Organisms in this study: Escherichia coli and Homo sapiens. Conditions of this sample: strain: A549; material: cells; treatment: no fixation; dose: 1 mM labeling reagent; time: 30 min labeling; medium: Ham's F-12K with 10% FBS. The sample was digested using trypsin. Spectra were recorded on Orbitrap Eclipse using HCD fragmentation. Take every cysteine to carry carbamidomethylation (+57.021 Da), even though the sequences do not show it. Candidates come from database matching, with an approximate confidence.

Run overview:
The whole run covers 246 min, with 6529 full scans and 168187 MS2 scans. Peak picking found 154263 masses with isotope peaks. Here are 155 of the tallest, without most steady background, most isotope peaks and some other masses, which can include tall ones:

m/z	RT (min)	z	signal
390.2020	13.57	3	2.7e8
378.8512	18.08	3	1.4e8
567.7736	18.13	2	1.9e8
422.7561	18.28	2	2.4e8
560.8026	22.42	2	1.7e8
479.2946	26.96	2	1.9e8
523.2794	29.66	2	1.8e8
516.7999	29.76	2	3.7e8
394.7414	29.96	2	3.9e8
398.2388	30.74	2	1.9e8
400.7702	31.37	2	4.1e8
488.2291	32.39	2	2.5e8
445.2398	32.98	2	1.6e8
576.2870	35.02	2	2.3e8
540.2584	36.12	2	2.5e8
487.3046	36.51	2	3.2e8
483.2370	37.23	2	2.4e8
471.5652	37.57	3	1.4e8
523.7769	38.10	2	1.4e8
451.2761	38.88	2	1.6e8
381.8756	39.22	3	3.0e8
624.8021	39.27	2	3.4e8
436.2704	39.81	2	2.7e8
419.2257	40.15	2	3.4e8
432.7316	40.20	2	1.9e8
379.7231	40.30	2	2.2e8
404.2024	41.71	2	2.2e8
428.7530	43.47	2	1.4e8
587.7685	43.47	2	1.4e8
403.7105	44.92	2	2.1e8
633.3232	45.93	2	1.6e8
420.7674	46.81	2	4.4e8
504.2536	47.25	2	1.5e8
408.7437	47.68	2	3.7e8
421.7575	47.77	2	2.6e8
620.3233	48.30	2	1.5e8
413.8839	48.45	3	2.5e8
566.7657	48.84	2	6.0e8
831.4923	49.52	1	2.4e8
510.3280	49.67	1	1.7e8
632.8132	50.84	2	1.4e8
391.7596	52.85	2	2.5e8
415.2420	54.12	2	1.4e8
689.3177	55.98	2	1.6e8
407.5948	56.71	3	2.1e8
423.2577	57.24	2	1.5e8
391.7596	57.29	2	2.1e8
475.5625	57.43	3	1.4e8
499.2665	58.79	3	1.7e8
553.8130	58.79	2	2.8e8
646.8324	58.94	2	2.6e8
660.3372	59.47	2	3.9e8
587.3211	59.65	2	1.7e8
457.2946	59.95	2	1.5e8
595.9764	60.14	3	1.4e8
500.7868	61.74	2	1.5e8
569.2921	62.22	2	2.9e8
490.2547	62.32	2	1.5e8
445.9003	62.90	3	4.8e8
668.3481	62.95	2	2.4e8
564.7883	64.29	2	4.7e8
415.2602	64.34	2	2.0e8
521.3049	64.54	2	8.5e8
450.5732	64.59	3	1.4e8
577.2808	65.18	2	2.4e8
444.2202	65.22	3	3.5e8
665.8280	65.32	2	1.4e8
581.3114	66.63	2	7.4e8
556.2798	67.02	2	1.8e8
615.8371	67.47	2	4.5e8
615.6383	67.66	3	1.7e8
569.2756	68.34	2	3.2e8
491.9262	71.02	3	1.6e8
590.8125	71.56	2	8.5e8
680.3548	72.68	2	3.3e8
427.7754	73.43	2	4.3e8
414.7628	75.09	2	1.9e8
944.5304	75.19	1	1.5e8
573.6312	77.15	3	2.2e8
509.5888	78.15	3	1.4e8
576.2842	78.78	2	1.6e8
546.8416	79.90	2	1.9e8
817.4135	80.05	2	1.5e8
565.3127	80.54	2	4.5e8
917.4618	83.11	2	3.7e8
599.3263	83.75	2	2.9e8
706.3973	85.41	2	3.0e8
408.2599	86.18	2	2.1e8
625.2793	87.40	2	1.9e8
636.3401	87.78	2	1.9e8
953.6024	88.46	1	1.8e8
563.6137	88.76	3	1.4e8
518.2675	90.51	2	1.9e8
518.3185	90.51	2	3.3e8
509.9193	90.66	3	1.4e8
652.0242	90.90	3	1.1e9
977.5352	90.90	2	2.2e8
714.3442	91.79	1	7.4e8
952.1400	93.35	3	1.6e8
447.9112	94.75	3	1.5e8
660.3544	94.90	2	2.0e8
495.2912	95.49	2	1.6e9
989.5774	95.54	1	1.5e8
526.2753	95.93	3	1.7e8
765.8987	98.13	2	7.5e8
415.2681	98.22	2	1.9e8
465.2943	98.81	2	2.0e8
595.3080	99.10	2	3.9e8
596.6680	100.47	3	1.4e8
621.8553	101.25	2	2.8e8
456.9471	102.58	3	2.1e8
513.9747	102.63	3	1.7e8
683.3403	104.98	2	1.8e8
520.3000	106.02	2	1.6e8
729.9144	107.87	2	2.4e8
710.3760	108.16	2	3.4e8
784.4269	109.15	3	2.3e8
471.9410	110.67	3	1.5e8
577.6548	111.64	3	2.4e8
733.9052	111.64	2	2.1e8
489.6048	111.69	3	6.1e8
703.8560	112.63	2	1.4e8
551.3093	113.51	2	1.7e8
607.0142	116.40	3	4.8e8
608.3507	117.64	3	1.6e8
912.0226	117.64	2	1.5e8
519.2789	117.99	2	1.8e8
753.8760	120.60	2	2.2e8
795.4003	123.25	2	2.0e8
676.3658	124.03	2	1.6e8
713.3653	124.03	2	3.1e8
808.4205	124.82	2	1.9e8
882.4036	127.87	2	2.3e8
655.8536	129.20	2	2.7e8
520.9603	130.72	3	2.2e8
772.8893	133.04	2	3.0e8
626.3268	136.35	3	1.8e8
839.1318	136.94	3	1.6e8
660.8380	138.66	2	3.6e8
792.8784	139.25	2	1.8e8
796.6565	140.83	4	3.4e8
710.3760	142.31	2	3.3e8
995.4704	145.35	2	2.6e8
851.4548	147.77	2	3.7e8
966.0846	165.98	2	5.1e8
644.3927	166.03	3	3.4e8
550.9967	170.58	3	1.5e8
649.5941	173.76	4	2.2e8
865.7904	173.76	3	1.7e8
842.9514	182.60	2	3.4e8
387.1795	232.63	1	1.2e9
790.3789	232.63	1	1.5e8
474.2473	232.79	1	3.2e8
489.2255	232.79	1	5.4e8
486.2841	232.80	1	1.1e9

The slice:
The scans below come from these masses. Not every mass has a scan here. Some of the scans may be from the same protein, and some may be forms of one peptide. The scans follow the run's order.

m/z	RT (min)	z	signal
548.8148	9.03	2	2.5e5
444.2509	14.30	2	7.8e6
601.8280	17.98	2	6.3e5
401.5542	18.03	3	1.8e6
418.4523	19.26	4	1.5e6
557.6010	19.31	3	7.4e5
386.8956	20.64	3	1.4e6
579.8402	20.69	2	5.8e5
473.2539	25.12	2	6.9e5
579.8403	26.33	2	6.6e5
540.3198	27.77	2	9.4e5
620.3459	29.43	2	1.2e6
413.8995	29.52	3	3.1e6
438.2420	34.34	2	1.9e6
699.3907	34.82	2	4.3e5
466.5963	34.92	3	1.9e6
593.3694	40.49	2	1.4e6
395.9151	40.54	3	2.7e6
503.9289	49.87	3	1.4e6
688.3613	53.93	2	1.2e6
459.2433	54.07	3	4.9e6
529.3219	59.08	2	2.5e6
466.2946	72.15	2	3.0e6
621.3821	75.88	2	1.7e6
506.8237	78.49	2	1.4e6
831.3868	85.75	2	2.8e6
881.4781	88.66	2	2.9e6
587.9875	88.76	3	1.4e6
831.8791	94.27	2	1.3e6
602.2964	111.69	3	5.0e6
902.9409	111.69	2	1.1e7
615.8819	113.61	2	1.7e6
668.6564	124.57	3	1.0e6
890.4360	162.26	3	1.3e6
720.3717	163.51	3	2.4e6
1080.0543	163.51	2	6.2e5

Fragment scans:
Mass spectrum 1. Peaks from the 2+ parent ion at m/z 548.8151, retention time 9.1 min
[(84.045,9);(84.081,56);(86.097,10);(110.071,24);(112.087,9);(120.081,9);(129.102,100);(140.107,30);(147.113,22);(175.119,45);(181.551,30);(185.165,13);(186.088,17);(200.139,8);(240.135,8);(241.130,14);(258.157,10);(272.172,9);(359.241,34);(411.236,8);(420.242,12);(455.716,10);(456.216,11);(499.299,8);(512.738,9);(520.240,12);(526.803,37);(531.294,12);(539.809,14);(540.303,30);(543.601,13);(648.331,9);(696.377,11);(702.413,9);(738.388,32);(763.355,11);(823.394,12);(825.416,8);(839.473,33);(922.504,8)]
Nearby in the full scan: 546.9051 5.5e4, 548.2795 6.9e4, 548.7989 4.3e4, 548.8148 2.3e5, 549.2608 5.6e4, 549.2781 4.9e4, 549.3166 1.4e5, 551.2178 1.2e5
Call: TRHTLEK(+56.03)R (0.90)
Marked peaks:
175.119 → y1
359.241 → y2
702.413 → y5
839.473 → y6
420.242 → y6^2
258.157 → b2
738.388 → b6
922.504 → b7
411.236 → y6-H2O^2
241.130 → b2-NH3
539.809 → prec-H2O^2
540.303 → prec-NH3^2
84.045 → imm E-H2O
86.097 → imm L/I
110.071 → imm H
112.087 → imm R-NH3

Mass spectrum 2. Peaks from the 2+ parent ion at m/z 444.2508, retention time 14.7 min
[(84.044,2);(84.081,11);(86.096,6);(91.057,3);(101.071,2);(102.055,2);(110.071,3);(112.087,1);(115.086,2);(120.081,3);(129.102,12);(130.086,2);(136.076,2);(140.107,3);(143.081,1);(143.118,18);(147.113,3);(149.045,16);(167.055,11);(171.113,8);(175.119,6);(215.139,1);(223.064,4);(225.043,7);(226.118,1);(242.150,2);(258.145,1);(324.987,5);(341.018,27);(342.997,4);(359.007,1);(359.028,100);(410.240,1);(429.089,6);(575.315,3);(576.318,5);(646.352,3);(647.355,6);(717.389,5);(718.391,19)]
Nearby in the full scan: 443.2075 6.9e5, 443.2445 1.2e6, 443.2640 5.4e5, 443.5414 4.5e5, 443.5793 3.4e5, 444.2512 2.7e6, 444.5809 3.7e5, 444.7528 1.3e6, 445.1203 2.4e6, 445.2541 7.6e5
Call: not identified

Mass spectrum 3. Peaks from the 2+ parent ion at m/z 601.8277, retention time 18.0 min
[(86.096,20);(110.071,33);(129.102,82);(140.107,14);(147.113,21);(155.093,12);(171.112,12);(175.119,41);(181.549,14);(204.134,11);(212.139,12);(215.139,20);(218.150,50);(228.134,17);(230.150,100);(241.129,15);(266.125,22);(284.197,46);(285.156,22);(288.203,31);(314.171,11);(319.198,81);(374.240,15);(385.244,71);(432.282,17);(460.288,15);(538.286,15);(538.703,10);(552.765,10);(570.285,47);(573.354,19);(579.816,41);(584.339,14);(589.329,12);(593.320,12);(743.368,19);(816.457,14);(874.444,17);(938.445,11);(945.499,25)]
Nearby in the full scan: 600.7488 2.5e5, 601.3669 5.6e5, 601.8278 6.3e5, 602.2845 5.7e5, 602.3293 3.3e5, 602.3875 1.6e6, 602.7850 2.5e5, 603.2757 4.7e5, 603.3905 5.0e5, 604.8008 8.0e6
Call: TRENLEK(+56.03)TR (0.90)
Marked peaks:
175.119 → y1
460.288 → y3
589.329 → y4
816.457 → y6
945.499 → y7
743.368 → b6
241.129 → b2-NH3
593.320 → prec-NH3^2
86.096 → imm L/I

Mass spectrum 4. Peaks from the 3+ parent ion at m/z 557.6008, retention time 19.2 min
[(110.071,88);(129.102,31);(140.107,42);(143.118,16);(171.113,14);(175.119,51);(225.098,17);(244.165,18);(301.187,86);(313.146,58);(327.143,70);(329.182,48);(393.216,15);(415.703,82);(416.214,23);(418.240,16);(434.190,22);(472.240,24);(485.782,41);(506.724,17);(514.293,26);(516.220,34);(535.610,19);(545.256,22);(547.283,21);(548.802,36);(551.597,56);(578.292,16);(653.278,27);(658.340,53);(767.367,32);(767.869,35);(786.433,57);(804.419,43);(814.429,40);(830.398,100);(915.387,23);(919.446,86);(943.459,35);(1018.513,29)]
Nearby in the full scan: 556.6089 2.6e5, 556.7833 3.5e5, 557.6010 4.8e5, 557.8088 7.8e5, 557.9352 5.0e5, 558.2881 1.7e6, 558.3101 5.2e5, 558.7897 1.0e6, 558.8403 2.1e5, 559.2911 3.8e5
Call: HSQYHVDGSLEKDR (0.99)
Marked peaks:
175.119 → y1
418.240 → y3
547.283 → y4
804.419 → y7
919.446 → y8
1018.513 → y9
578.292 → y10^2
767.367 → y13^2
225.098 → b2
516.220 → b4
653.278 → b5
327.143 → b5^2
434.190 → b7^2
551.597 → prec-H2O^3
110.071 → imm H
767.869 → y13^2+i

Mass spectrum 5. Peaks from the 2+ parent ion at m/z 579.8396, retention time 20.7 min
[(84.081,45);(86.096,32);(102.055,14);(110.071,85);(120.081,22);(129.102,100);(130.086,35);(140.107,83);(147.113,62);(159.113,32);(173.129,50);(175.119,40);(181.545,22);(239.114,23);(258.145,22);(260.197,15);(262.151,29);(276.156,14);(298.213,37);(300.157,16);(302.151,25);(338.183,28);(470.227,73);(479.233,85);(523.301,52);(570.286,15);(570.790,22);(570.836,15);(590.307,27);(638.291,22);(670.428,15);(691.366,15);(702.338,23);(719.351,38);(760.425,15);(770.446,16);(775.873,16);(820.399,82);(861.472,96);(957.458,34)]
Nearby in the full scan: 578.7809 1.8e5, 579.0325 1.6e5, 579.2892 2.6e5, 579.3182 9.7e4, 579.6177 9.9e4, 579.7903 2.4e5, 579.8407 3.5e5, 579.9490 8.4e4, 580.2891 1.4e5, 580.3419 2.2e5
Call: LK(+56.03)TKENLEK (0.90)
Marked peaks:
147.113 → y1
276.156 → y2
760.425 → y6
861.472 → y7
523.301 → y8^2
298.213 → b2
770.446 → b6
129.102 → y1-H2O
130.086 → y1-NH3
258.145 → y2-H2O
570.836 → prec-H2O^2
84.081 → imm K-NH3
86.096 → imm L/I
102.055 → imm E

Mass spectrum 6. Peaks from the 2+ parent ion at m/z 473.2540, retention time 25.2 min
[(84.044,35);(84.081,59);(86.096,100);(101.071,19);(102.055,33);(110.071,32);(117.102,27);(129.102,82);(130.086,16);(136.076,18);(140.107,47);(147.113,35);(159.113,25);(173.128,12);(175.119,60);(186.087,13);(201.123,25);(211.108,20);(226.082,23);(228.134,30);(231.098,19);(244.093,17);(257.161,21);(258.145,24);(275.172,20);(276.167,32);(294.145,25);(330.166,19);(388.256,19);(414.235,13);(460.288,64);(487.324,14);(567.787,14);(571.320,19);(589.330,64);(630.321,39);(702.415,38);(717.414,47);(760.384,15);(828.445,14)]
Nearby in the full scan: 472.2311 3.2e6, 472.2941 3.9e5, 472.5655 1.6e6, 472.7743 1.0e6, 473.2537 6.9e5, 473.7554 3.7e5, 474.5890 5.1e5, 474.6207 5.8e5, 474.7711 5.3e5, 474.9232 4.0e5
Against scan 3, this peptide measures about 257.15 Da lighter. The peaks in common include that scan's y1, y3 and y4.
Call: ENLEK(+56.03)TR (0.90)
Marked peaks:
175.119 → y1
276.167 → y2
460.288 → y3
589.330 → y4
702.415 → y5
244.093 → b2
571.320 → y4-H2O
226.082 → b2-H2O
102.055 → a1
84.044 → imm E-H2O
86.096 → imm L/I

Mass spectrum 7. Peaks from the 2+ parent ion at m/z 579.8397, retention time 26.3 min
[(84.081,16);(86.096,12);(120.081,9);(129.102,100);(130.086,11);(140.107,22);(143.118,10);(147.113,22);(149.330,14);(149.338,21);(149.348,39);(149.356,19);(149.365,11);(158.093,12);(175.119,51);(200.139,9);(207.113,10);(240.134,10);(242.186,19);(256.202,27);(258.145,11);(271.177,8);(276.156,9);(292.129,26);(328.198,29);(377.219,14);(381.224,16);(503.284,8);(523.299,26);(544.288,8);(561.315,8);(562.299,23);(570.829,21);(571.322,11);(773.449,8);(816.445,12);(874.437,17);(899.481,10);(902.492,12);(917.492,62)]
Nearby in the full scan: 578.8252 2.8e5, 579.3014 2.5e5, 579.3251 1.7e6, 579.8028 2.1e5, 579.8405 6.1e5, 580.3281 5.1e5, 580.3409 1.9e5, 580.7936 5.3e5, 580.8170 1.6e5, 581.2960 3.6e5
Same precursor as scan 5, but 6 min later. A modification may sit on another residue here, which would move the fragments between the two sites. Recurring here: that scan's y1, y2 and y8^2.
Call: LKTK(+56.03)ENLEK (0.85)
Marked peaks:
147.113 → y1
276.156 → y2
503.284 → y4
816.445 → y6
917.492 → y7
523.299 → y8^2
242.186 → b2
129.102 → y1-H2O
130.086 → y1-NH3
258.145 → y2-H2O
899.481 → y7-H2O
570.829 → prec-H2O^2
571.322 → prec-NH3^2
84.081 → imm K-NH3
86.096 → imm L/I

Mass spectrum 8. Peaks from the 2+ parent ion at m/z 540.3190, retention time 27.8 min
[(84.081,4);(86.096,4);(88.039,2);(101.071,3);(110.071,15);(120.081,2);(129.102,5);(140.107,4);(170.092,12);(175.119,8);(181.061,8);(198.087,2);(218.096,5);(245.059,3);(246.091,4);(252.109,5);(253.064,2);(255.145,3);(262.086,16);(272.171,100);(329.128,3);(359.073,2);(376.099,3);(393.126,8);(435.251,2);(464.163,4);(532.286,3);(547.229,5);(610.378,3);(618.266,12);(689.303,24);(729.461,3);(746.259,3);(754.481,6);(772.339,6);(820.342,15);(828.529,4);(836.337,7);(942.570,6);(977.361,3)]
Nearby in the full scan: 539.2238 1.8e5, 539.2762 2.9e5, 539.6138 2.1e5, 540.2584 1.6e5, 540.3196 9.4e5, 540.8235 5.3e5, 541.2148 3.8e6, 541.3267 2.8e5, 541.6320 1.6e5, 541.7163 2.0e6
Call: HNVIK(+56.03)TGVR (0.35)
Marked peaks:
175.119 → y1
729.461 → y6
828.529 → y7
942.570 → y8
252.109 → b2
86.096 → imm L/I
110.071 → imm H

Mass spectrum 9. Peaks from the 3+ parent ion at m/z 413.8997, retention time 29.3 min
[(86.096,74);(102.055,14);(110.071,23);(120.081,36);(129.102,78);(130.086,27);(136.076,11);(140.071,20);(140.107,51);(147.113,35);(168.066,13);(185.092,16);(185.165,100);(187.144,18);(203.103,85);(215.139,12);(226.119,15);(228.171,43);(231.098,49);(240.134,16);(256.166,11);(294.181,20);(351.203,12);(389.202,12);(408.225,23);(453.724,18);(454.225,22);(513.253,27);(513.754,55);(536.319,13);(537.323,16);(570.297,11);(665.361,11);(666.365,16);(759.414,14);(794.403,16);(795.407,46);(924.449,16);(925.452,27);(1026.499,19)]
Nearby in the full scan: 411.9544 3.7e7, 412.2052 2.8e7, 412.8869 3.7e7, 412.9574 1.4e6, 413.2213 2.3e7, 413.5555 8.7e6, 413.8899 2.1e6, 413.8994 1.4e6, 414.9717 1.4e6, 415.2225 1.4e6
Call: K(+56.03)APQHTAVGFK (0.70)
Marked peaks:
147.113 → y1
294.181 → y2
351.203 → y3
759.414 → y7
256.166 → b2
129.102 → y1-H2O
130.086 → y1-NH3
228.171 → a2
408.225 → prec-NH3^3
110.071 → imm H
120.081 → imm F

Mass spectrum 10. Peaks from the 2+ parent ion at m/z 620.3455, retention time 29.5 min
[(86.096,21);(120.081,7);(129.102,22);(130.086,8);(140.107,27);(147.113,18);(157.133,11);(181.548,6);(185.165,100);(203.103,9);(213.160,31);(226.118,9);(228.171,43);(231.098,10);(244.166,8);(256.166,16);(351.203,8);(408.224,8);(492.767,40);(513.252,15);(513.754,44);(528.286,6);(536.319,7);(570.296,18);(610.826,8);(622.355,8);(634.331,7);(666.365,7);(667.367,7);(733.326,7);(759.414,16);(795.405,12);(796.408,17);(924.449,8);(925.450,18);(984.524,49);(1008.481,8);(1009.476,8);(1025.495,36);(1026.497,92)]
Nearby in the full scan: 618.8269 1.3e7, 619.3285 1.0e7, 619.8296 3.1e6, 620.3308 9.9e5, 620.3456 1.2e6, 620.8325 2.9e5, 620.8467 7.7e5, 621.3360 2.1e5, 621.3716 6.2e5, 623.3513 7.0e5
Call: K(+56.03)APQHTAVGFK (0.90)
Marked peaks:
147.113 → y1
351.203 → y3
622.355 → y6
759.414 → y7
984.524 → y9
492.767 → y9^2
528.286 → y10^2
256.166 → b2
129.102 → y1-H2O
130.086 → y1-NH3
157.133 → a1
228.171 → a2
634.331 → internal PQHTAV
120.081 → imm F

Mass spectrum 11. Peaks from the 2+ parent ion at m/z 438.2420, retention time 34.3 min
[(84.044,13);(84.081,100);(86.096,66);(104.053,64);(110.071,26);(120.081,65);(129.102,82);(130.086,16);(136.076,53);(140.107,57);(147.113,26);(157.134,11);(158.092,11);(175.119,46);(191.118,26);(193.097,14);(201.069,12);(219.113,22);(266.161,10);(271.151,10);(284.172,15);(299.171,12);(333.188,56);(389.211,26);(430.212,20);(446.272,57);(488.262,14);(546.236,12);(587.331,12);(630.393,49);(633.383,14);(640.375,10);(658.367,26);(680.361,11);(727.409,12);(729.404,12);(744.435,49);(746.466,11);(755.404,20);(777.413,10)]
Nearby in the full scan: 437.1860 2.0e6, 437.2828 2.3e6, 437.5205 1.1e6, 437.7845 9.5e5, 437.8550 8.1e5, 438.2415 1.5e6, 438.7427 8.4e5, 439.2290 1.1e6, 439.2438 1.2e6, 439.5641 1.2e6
Call: MNK(+56.03)LGTR (0.90)
Marked peaks:
175.119 → y1
333.188 → y3
446.272 → y4
630.393 → y5
744.435 → y6
430.212 → b3
158.092 → y1-NH3
727.409 → y6-NH3
86.096 → imm L/I
104.053 → imm M

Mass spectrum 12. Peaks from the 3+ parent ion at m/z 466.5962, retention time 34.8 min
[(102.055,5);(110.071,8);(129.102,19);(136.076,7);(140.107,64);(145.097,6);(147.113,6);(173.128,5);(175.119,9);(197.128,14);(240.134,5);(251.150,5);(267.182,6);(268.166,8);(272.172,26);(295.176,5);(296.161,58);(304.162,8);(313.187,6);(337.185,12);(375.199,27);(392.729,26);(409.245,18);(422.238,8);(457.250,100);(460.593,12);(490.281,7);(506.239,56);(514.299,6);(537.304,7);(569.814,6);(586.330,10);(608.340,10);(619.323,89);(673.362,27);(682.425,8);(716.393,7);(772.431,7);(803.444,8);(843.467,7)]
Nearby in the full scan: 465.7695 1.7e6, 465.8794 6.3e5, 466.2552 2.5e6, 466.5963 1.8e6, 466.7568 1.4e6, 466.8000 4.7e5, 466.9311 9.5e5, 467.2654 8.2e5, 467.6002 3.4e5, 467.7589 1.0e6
Call: QLEK(+56.03)AVSGKEPR (0.90)
Marked peaks:
175.119 → y1
272.172 → y2
586.330 → y5
673.362 → y6
337.185 → y6^2
772.431 → y7
843.467 → y8
422.238 → y8^2
514.299 → y9^2
569.814 → y10-H2O^2
537.304 → b4-H2O
608.340 → b5-H2O
490.281 → b9-H2O^2
460.593 → prec-H2O^3
102.055 → imm E

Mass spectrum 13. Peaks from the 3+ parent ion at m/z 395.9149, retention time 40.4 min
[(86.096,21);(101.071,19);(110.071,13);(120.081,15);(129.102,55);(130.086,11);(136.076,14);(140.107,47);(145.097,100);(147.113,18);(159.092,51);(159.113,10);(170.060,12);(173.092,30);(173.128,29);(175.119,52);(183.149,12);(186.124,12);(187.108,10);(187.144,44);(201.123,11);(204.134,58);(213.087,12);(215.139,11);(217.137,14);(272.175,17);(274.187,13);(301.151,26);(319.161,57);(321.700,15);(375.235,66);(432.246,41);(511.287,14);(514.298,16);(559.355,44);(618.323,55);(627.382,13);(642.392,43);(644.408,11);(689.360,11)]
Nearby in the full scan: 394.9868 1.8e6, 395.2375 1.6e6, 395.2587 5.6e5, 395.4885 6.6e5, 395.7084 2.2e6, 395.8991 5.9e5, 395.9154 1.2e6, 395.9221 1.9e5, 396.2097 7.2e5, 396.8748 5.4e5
Call: KVSVNVK(+56.03)TVR (0.40)
Marked peaks:
175.119 → y1
274.187 → y2
375.235 → y3
559.355 → y4
627.382 → b6
511.287 → b5-NH3

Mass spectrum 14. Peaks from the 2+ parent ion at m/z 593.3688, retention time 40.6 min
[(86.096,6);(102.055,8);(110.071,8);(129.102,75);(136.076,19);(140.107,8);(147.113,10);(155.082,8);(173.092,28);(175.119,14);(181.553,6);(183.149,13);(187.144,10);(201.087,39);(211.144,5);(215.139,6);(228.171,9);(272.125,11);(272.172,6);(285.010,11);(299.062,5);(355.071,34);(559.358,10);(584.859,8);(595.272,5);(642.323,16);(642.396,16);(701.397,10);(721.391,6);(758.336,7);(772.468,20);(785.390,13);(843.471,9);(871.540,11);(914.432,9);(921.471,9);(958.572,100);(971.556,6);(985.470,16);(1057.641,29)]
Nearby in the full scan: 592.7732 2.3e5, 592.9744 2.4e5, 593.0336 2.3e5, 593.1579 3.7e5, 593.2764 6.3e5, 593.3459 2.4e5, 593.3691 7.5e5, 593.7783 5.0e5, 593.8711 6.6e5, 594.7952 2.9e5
Call: KVSVNVK(+56.03)TVR (0.85)
Marked peaks:
175.119 → y1
559.358 → y4
772.468 → y6
871.540 → y7
958.572 → y8
1057.641 → y9
228.171 → b2
211.144 → b2-NH3
584.859 → prec-NH3^2

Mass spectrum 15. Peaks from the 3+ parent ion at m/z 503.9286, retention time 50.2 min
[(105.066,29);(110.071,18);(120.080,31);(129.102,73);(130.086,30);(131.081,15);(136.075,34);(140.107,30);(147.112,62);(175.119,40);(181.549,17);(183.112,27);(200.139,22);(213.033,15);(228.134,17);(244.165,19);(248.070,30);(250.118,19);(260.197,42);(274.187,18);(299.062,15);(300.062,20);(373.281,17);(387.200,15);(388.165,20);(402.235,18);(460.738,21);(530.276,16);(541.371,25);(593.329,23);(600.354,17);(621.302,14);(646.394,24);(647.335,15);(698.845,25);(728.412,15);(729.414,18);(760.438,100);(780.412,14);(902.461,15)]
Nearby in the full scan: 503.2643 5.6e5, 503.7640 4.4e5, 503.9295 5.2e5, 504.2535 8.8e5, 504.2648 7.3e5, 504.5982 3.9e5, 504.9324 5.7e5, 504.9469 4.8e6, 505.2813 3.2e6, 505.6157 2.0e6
Call: LNECVDHTPK(+56.03)LK (0.40)
Marked peaks:
147.112 → y1
260.197 → y2
541.371 → y4
698.845 → y11^2
228.134 → b2
129.102 → y1-H2O
130.086 → y1-NH3
200.139 → a2
110.071 → imm H

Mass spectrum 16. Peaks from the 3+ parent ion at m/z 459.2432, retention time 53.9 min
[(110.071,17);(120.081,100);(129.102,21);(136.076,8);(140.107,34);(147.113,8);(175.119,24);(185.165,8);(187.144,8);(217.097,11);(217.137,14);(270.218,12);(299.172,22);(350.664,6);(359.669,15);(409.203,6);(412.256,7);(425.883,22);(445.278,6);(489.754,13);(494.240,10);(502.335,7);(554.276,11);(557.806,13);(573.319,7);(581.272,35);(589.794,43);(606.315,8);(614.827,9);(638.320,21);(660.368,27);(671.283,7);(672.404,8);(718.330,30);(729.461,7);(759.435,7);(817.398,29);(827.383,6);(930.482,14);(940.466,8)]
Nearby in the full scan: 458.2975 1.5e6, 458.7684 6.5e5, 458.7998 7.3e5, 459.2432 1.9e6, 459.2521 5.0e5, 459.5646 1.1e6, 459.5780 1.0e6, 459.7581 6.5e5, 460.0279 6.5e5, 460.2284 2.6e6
Call: FNK(+56.03)IVHSSMTR (0.90)
Marked peaks:
175.119 → y1
494.240 → y4
581.272 → y5
718.330 → y6
359.669 → y6^2
817.398 → y7
409.203 → y7^2
930.482 → y8
557.806 → y9^2
614.827 → y10^2
350.664 → y6-H2O^2
606.315 → y10-NH3^2
299.172 → internal NK(+56.03)
412.256 → internal NK(+56.03)I
110.071 → imm H
120.081 → imm F

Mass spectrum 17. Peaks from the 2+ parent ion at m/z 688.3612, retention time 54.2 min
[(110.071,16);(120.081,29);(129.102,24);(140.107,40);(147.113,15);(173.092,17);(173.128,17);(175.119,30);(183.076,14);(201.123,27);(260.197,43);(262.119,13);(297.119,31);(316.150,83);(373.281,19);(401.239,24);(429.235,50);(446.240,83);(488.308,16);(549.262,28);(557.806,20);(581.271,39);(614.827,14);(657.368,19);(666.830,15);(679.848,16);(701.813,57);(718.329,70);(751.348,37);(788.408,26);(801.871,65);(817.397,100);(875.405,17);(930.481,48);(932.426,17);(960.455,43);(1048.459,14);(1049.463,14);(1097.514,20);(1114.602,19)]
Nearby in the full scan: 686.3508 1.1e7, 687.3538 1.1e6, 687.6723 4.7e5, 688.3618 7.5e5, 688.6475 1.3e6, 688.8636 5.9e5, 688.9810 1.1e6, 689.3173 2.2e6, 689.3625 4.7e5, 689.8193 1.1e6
The same neutral mass as scan 16, at another charge and at about the same time. Shared peaks include that scan's y1, y5, y6, y7, y8, y9^2 and y10^2.
Call: FNK(+56.03)IVHSSMTR (0.90)
Marked peaks:
175.119 → y1
581.271 → y5
718.329 → y6
817.397 → y7
930.481 → y8
1114.602 → y9
557.806 → y9^2
614.827 → y10^2
262.119 → b2
446.240 → b3
679.848 → prec-NH3^2
110.071 → imm H
120.081 → imm F

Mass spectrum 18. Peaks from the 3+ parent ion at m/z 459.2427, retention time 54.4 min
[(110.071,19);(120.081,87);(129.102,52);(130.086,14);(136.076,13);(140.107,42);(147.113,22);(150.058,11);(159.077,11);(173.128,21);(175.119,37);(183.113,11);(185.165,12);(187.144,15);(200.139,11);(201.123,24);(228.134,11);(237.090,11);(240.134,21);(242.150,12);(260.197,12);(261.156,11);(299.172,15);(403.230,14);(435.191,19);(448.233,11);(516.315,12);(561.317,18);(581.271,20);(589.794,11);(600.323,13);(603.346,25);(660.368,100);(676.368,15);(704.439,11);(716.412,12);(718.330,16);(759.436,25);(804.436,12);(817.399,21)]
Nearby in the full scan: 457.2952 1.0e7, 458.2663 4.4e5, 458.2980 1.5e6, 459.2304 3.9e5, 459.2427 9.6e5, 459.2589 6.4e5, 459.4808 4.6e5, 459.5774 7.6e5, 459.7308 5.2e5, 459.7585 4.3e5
Call: FNK(+56.03)IVHSSMTR (0.40)
Marked peaks:
175.119 → y1
581.271 → y5
718.330 → y6
817.399 → y7
110.071 → imm H
120.081 → imm F

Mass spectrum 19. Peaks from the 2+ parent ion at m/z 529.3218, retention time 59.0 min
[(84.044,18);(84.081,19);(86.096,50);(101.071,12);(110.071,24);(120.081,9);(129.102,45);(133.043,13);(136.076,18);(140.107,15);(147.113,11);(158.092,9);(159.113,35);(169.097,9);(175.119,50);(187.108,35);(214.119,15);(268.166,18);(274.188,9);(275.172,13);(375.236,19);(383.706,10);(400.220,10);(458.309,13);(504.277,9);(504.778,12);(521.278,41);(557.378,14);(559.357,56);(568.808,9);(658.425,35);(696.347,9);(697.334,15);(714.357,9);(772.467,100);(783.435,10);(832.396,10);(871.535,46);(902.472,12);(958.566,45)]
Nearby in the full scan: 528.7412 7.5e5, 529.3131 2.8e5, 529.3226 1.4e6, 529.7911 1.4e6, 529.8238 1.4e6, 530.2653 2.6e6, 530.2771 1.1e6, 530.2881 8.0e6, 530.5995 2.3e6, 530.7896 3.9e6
Compared with scan 14, this peptide measures about 128.09 Da lighter. The peaks in common include scan 14's y1, y4, y6, y7 and y8.
Call: VSVNVK(+56.03)TVR (0.90)
Marked peaks:
175.119 → y1
274.188 → y2
375.236 → y3
559.357 → y4
658.425 → y5
772.467 → y6
871.535 → y7
958.566 → y8
187.108 → b2
400.220 → b4
158.092 → y1-NH3
169.097 → b2-H2O
268.166 → b3-H2O
159.113 → a2
214.119 → internal VN

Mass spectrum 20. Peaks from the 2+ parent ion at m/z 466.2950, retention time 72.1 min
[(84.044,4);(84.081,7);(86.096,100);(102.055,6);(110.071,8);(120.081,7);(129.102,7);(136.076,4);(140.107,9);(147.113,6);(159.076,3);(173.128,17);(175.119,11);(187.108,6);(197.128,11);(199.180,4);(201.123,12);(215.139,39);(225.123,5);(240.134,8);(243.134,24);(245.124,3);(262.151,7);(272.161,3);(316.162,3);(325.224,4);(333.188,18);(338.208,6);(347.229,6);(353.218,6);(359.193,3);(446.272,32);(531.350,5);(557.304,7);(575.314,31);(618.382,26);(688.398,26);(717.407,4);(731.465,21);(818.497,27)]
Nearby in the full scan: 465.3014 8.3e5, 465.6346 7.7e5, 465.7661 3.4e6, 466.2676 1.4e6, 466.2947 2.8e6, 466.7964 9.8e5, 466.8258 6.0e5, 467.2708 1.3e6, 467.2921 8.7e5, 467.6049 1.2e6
Call: LSISK(+56.03)SLK (0.90)
Marked peaks:
147.113 → y1
347.229 → y3
531.350 → y4
618.382 → y5
731.465 → y6
818.497 → y7
201.123 → b2
129.102 → y1-H2O
173.128 → a2
272.161 → internal SK(+56.03)
359.193 → internal SK(+56.03)S
84.081 → imm K-NH3
86.096 → imm L/I

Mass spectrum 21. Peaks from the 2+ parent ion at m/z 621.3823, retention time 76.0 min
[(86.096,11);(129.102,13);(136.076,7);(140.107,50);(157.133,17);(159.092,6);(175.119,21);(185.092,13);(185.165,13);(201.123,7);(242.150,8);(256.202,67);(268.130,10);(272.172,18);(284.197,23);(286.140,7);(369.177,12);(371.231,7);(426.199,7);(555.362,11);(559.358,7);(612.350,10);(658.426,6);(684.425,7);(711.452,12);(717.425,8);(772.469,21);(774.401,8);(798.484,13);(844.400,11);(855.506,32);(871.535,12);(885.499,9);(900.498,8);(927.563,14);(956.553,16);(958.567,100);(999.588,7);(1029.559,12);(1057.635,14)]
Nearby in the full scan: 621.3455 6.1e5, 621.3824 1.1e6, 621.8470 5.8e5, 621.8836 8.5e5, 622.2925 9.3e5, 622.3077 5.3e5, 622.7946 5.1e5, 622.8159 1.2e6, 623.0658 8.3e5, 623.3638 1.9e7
Relative to scan 14, the neutral mass is about 56.03 Da heavier. The peaks in common include that scan's y1, y4, y6, y7, y8 and y9. Moved by the same mass: scan 14's b2 to 284.197.
Call: K(+56.03)VSVNVK(+56.03)TVR (0.85)
Marked peaks:
175.119 → y1
559.358 → y4
658.426 → y5
772.469 → y6
871.535 → y7
958.567 → y8
1057.635 → y9
284.197 → b2
371.231 → b3
157.133 → a1
256.202 → a2
201.123 → internal TV

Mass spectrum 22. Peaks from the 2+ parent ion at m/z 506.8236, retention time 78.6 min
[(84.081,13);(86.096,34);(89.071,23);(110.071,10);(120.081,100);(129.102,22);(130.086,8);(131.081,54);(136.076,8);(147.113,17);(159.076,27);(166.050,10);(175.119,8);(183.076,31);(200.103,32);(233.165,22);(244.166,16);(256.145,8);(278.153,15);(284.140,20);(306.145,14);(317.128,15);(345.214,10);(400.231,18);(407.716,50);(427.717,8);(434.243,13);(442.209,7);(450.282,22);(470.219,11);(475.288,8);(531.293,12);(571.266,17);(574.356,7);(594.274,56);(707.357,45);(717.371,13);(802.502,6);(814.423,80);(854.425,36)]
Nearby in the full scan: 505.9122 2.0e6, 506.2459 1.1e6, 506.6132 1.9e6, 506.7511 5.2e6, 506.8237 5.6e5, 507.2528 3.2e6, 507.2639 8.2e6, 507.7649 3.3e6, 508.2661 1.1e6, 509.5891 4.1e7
Call: LPAK(+56.03)LSISK (0.40)
Marked peaks:
147.113 → y1
802.502 → y7
450.282 → y8^2
129.102 → y1-H2O
130.086 → y1-NH3
84.081 → imm K-NH3
86.096 → imm L/I

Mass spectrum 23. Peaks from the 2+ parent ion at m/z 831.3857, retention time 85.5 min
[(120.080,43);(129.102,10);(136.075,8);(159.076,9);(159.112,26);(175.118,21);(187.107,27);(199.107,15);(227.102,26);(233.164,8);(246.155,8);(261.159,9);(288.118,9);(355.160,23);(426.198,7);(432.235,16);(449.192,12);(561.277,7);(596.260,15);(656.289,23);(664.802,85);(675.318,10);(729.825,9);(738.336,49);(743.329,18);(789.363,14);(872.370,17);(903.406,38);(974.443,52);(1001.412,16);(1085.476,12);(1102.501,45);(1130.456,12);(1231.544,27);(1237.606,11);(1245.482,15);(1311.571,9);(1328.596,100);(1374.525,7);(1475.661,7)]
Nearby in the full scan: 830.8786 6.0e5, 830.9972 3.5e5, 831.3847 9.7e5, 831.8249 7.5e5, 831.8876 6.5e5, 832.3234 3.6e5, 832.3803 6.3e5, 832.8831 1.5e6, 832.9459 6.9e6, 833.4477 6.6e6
Call: SVFPEQANNNEWAR (0.99)
Marked peaks:
175.118 → y1
246.155 → y2
432.235 → y3
561.277 → y4
675.318 → y5
789.363 → y6
903.406 → y7
974.443 → y8
1102.501 → y9
1231.544 → y10
1328.596 → y11
664.802 → y11^2
1475.661 → y12
738.336 → y12^2
187.107 → b2
1085.476 → y9-NH3
1311.571 → y11-NH3
656.289 → y11-NH3^2
729.825 → y12-NH3^2
159.112 → a2
199.107 → internal PE-CO
227.102 → internal PE
355.160 → internal PEQ
426.198 → internal PEQA
120.080 → imm F

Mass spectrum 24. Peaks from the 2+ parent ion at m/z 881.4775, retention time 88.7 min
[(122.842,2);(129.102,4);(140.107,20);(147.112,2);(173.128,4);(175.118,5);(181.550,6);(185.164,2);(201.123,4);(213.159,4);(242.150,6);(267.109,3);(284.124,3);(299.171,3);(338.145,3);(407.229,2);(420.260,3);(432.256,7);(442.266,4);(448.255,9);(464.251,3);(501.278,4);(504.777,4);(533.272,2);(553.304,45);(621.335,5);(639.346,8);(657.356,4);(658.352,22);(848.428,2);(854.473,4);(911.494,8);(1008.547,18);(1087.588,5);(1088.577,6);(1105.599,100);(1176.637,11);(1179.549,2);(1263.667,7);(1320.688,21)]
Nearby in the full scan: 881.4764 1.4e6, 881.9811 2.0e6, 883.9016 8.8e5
Call: SLGK(+56.03)GSAPPGPVPEGSIR (0.90)
Marked peaks:
175.118 → y1
432.256 → y4
658.352 → y6
854.473 → y8
911.494 → y9
1008.547 → y10
504.777 → y10^2
1105.599 → y11
553.304 → y11^2
1176.637 → y12
1263.667 → y13
1320.688 → y14
201.123 → b2
442.266 → b4
657.356 → b7
1088.577 → y11-NH3
639.346 → b7-H2O
1087.588 → b12-NH3
173.128 → a2
242.150 → internal GK(+56.03)
284.124 → internal PEG
299.171 → internal GK(+56.03)G
448.255 → internal PPGPV

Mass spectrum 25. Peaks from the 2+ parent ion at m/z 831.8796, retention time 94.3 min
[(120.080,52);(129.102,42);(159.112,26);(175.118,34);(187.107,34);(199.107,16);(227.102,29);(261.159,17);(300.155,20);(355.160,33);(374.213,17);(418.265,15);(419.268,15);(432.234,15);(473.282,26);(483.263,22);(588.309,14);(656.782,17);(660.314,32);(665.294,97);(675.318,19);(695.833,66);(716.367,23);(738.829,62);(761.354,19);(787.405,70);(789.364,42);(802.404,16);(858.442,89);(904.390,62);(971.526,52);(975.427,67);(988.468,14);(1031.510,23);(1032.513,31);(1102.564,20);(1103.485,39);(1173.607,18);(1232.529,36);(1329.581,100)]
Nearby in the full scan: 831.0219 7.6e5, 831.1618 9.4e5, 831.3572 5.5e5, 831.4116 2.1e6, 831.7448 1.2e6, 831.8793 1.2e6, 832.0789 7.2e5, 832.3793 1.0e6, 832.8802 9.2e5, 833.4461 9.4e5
Relative to scan 23, the neutral mass is about 0.99 Da heavier. Recurring here: scan 23's b2, y1, y3, y5 and y6. Shifted by that mass: that scan's y7 to 904.390, y8 to 975.427, y9 to 1103.485, y10 to 1232.529, y11 to 1329.581.
Call: SVFPEQAN(+0.98)NNEWAR (0.95)
Marked peaks:
175.118 → y1
432.234 → y3
675.318 → y5
789.364 → y6
904.390 → y7
975.427 → y8
1103.485 → y9
1232.529 → y10
1329.581 → y11
665.294 → y11^2
738.829 → y12^2
187.107 → b2
656.782 → y11-NH3^2
159.112 → a2
199.107 → internal PE-CO
227.102 → internal PE
355.160 → internal PEQ
120.080 → imm F

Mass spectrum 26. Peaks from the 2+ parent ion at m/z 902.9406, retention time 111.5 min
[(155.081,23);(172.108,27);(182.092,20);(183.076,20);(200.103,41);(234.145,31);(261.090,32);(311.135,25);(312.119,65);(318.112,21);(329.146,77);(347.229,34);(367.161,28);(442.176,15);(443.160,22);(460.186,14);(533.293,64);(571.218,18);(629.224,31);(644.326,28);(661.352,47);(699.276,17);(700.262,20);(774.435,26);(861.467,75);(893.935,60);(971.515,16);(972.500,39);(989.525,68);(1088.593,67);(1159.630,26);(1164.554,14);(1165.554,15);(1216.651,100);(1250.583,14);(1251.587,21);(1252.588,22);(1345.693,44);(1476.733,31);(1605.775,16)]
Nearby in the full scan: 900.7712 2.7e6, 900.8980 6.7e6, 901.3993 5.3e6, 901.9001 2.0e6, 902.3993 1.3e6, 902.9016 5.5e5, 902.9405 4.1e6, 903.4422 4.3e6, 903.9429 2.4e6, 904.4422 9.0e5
Call: QAEMEGAVQSIQGELSK (0.99)
Marked peaks:
234.145 → y2
347.229 → y3
533.293 → y5
661.352 → y6
774.435 → y7
861.467 → y8
989.525 → y9
1088.593 → y10
1159.630 → y11
1216.651 → y12
1345.693 → y13
1476.733 → y14
1605.775 → y15
200.103 → b2
329.146 → b3
460.186 → b4
644.326 → y6-NH3
971.515 → y9-H2O
972.500 → y9-NH3
182.092 → b2-H2O
183.076 → b2-NH3
311.135 → b3-H2O
312.119 → b3-NH3
442.176 → b4-H2O
443.160 → b4-NH3
571.218 → b5-H2O
629.224 → b6-NH3
699.276 → b7-H2O
700.262 → b7-NH3
172.108 → a2
893.935 → prec-H2O^2
261.090 → internal EM
318.112 → internal MEG

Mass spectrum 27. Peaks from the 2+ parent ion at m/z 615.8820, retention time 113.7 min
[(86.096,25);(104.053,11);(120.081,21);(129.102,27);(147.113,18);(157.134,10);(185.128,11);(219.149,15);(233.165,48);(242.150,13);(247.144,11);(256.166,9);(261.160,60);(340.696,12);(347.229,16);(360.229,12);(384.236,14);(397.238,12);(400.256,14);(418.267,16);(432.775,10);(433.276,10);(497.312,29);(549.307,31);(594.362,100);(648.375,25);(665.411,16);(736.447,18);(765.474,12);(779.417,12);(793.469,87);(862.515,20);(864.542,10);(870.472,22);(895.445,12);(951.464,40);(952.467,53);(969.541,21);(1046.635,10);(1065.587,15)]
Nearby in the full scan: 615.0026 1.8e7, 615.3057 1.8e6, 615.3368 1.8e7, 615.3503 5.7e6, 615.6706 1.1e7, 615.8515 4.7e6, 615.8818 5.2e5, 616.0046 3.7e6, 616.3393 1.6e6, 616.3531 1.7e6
Call: ALAIYK(+56.03)QVLR (0.30)
Marked peaks:
862.515 → y6
1046.635 → y8
185.128 → b2
256.166 → b3
157.134 → a2
86.096 → imm L/I

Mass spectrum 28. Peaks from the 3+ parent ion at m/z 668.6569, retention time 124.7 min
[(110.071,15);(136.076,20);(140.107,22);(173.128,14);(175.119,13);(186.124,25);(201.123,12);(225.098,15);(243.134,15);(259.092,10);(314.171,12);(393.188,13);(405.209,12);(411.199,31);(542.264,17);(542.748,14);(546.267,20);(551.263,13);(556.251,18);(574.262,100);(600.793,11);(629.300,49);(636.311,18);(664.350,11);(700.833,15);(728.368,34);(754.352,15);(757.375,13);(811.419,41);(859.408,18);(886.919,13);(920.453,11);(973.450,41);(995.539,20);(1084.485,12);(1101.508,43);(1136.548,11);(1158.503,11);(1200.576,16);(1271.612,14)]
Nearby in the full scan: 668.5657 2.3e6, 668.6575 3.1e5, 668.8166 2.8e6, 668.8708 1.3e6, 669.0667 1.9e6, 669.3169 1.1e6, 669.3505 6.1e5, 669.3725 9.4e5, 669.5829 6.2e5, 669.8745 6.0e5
Call: NVESGEEELASKLDHYK(+56.03) (0.25); else NVESGEEELASK(+56.03)LDHYK (0.05)
Marked peaks (top candidate):
886.919 → y15-H2O^2
186.124 → a2
110.071 → imm H
136.076 → imm Y

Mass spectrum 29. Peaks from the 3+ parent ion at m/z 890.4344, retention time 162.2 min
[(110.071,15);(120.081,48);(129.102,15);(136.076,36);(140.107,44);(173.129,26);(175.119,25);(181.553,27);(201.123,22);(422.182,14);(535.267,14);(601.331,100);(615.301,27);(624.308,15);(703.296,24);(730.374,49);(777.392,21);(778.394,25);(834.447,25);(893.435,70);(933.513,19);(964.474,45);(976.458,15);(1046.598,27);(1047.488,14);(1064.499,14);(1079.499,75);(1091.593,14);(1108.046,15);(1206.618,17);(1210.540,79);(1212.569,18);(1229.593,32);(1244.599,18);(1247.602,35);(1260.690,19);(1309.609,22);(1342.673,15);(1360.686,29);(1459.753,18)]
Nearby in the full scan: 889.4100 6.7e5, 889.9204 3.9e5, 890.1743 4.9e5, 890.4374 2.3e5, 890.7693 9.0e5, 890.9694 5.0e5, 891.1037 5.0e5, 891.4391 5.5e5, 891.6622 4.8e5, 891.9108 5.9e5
Call: SIAK(+56.03)FFDHSGTLVMDAYEPEISR (0.40)
Marked peaks:
175.119 → y1
601.331 → y5
730.374 → y6
893.435 → y7
964.474 → y8
1079.499 → y9
1210.540 → y10
1309.609 → y11
201.123 → b2
1247.602 → b11
624.308 → b11^2
1360.686 → b12
1459.753 → b13
1229.593 → b11-H2O
615.301 → b11-H2O^2
1342.673 → b12-H2O
173.129 → a2
110.071 → imm H
120.081 → imm F
136.076 → imm Y

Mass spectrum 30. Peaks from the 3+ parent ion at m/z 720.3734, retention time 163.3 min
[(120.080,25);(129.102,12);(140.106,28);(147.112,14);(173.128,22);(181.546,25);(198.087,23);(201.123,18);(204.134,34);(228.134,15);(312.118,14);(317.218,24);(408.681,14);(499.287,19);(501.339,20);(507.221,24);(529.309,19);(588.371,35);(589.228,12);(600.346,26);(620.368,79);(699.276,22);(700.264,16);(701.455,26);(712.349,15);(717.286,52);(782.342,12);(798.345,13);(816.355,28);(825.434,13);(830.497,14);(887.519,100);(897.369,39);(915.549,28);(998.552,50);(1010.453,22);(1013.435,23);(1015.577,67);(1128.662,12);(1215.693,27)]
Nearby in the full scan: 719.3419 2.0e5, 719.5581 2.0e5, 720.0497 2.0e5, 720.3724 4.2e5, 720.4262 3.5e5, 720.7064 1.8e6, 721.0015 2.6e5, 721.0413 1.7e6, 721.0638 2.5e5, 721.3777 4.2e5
Compared with scan 26, this peptide measures about 354.23 Da heavier. Moved by the same mass: scan 26's y2 to 588.371 (y5 here), y3 to 701.455 (y6 here), y5 to 887.519 (y8 here), y6 to 1015.577 (y9 here), y7 to 1128.662 (y10 here).
Call: QAEMEGAVQSIQGELSK(+56.03)LGK (0.90)
Marked peaks:
147.112 → y1
204.134 → y2
317.218 → y3
501.339 → y4
588.371 → y5
701.455 → y6
830.497 → y7
887.519 → y8
1015.577 → y9
1128.662 → y10
1215.693 → y11
589.228 → b5
717.286 → b7
816.355 → b8
129.102 → y1-H2O
998.552 → y9-NH3
499.287 → y9-H2O^2
312.118 → b3-NH3
699.276 → b7-H2O
700.264 → b7-NH3
798.345 → b8-H2O
1013.435 → b10-H2O
173.128 → internal SI-CO
201.123 → internal SI
228.134 → internal VQ

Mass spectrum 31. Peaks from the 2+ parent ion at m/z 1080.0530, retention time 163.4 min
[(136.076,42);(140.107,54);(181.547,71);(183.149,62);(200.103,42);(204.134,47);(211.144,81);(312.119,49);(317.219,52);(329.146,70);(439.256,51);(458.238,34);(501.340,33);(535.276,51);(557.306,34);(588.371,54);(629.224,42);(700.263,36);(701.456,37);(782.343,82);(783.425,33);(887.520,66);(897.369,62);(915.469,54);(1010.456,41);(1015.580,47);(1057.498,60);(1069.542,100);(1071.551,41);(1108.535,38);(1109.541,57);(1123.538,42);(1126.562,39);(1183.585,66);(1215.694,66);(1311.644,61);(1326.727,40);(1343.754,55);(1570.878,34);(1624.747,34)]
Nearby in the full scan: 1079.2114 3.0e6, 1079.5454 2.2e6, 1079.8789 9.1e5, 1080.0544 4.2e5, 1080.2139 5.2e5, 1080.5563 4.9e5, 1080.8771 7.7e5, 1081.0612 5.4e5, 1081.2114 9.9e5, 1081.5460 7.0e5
Same neutral mass as scan 30, in a different charge state and at about the same time. The peaks in common include that scan's y2, y3, y4, y5, y6, y8, y9 and y11.
Call: QAEMEGAVQSIQGELSK(+56.03)LGK (0.90)
Marked peaks:
204.134 → y2
317.219 → y3
501.340 → y4
588.371 → y5
701.456 → y6
887.520 → y8
1015.580 → y9
1215.694 → y11
1343.754 → y12
1570.878 → y15
200.103 → b2
329.146 → b3
1326.727 → y12-NH3
312.119 → b3-NH3
629.224 → b6-NH3
700.263 → b7-NH3

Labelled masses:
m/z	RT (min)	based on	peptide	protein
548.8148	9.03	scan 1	TRHTLEK(+56.03)R	CAVIN1
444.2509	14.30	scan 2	unknown	-
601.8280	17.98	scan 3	TRENLEK(+56.03)TR	CAVIN1
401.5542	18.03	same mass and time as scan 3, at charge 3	TRENLEK(+56.03)TR	CAVIN1
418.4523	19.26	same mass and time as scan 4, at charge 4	HSQYHVDGSLEKDR	PGAM5
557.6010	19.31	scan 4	HSQYHVDGSLEKDR	PGAM5
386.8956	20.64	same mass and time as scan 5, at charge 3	LK(+56.03)TKENLEK	CAVIN1
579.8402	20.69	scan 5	LK(+56.03)TKENLEK	CAVIN1
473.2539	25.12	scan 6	ENLEK(+56.03)TR	CAVIN1 (or a close relative)
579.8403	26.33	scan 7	LKTK(+56.03)ENLEK	CAVIN1
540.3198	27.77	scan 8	HNVIK(+56.03)TGVR (only a guess)	PSMD3, if the peptide is right
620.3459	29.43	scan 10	K(+56.03)APQHTAVGFK	PSMD3
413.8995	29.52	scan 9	K(+56.03)APQHTAVGFK (uncertain)	PSMD3, if the peptide is right
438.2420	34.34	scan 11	MNK(+56.03)LGTR	CAVIN1
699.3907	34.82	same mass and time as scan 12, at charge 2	QLEK(+56.03)AVSGKEPR	PSMD3
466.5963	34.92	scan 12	QLEK(+56.03)AVSGKEPR	PSMD3
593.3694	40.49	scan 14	KVSVNVK(+56.03)TVR	CAVIN1
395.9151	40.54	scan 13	KVSVNVK(+56.03)TVR (only a guess)	CAVIN1, if the peptide is right
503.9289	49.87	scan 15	LNECVDHTPK(+56.03)LK (only a guess)	GSTO1, if the peptide is right
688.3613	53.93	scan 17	FNK(+56.03)IVHSSMTR	PGAM5
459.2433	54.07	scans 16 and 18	FNK(+56.03)IVHSSMTR	PGAM5
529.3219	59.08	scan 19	VSVNVK(+56.03)TVR	CAVIN1
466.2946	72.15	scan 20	LSISK(+56.03)SLK	CAVIN1
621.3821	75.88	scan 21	K(+56.03)VSVNVK(+56.03)TVR	CAVIN1
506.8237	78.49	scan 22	LPAK(+56.03)LSISK (only a guess)	CAVIN1, if the peptide is right
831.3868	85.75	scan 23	SVFPEQANNNEWAR	PSMD3
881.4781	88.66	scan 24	SLGK(+56.03)GSAPPGPVPEGSIR	GSTO1
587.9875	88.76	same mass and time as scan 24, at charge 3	SLGK(+56.03)GSAPPGPVPEGSIR	GSTO1
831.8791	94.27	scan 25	SVFPEQAN(+0.98)NNEWAR	PSMD3
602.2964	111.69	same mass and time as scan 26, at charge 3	QAEMEGAVQSIQGELSK	CAVIN1
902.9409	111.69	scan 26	QAEMEGAVQSIQGELSK	CAVIN1
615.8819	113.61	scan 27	ALAIYK(+56.03)QVLR (only a guess)	CTR9, if the peptide is right
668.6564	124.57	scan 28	NVESGEEELASKLDHYK(+56.03) (only a guess)	PGAM5, if the peptide is right
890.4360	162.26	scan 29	SIAK(+56.03)FFDHSGTLVMDAYEPEISR (only a guess)	SPCS2, if the peptide is right
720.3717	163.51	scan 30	QAEMEGAVQSIQGELSK(+56.03)LGK	CAVIN1
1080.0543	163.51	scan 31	QAEMEGAVQSIQGELSK(+56.03)LGK	CAVIN1

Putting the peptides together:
- Scans 1, 3, 5, 6, 7, 11, 14, 19, 20, 21, 26, 30 and 31: 10 peptides of Caveolae-associated protein 1 (CAVIN1, Q6NZI2). These scans cover residues 79-98, 116-125, 166-173 and 248-280 of its 390 residues. 1 of the peptides could also come from a close relative. Scans 13 and 22 may belong here too.
- Scans 4, 16 and 17: 2 peptides of Serine/threonine-protein phosphatase PGAM5, mitochondrial (PGAM5, Q96HS1). These scans cover residues 105-118 and 142-152 of its 289 residues. Scans 18 and 28 may belong here too.
- Scans 10, 12, 23 and 25: 3 peptides of 26S proteasome non-ATPase regulatory subunit 3 (PSMD3, O43242). These scans cover residues 81-92, 274-287 and 315-325 of its 534 residues. Scans 8 and 9 may belong here too.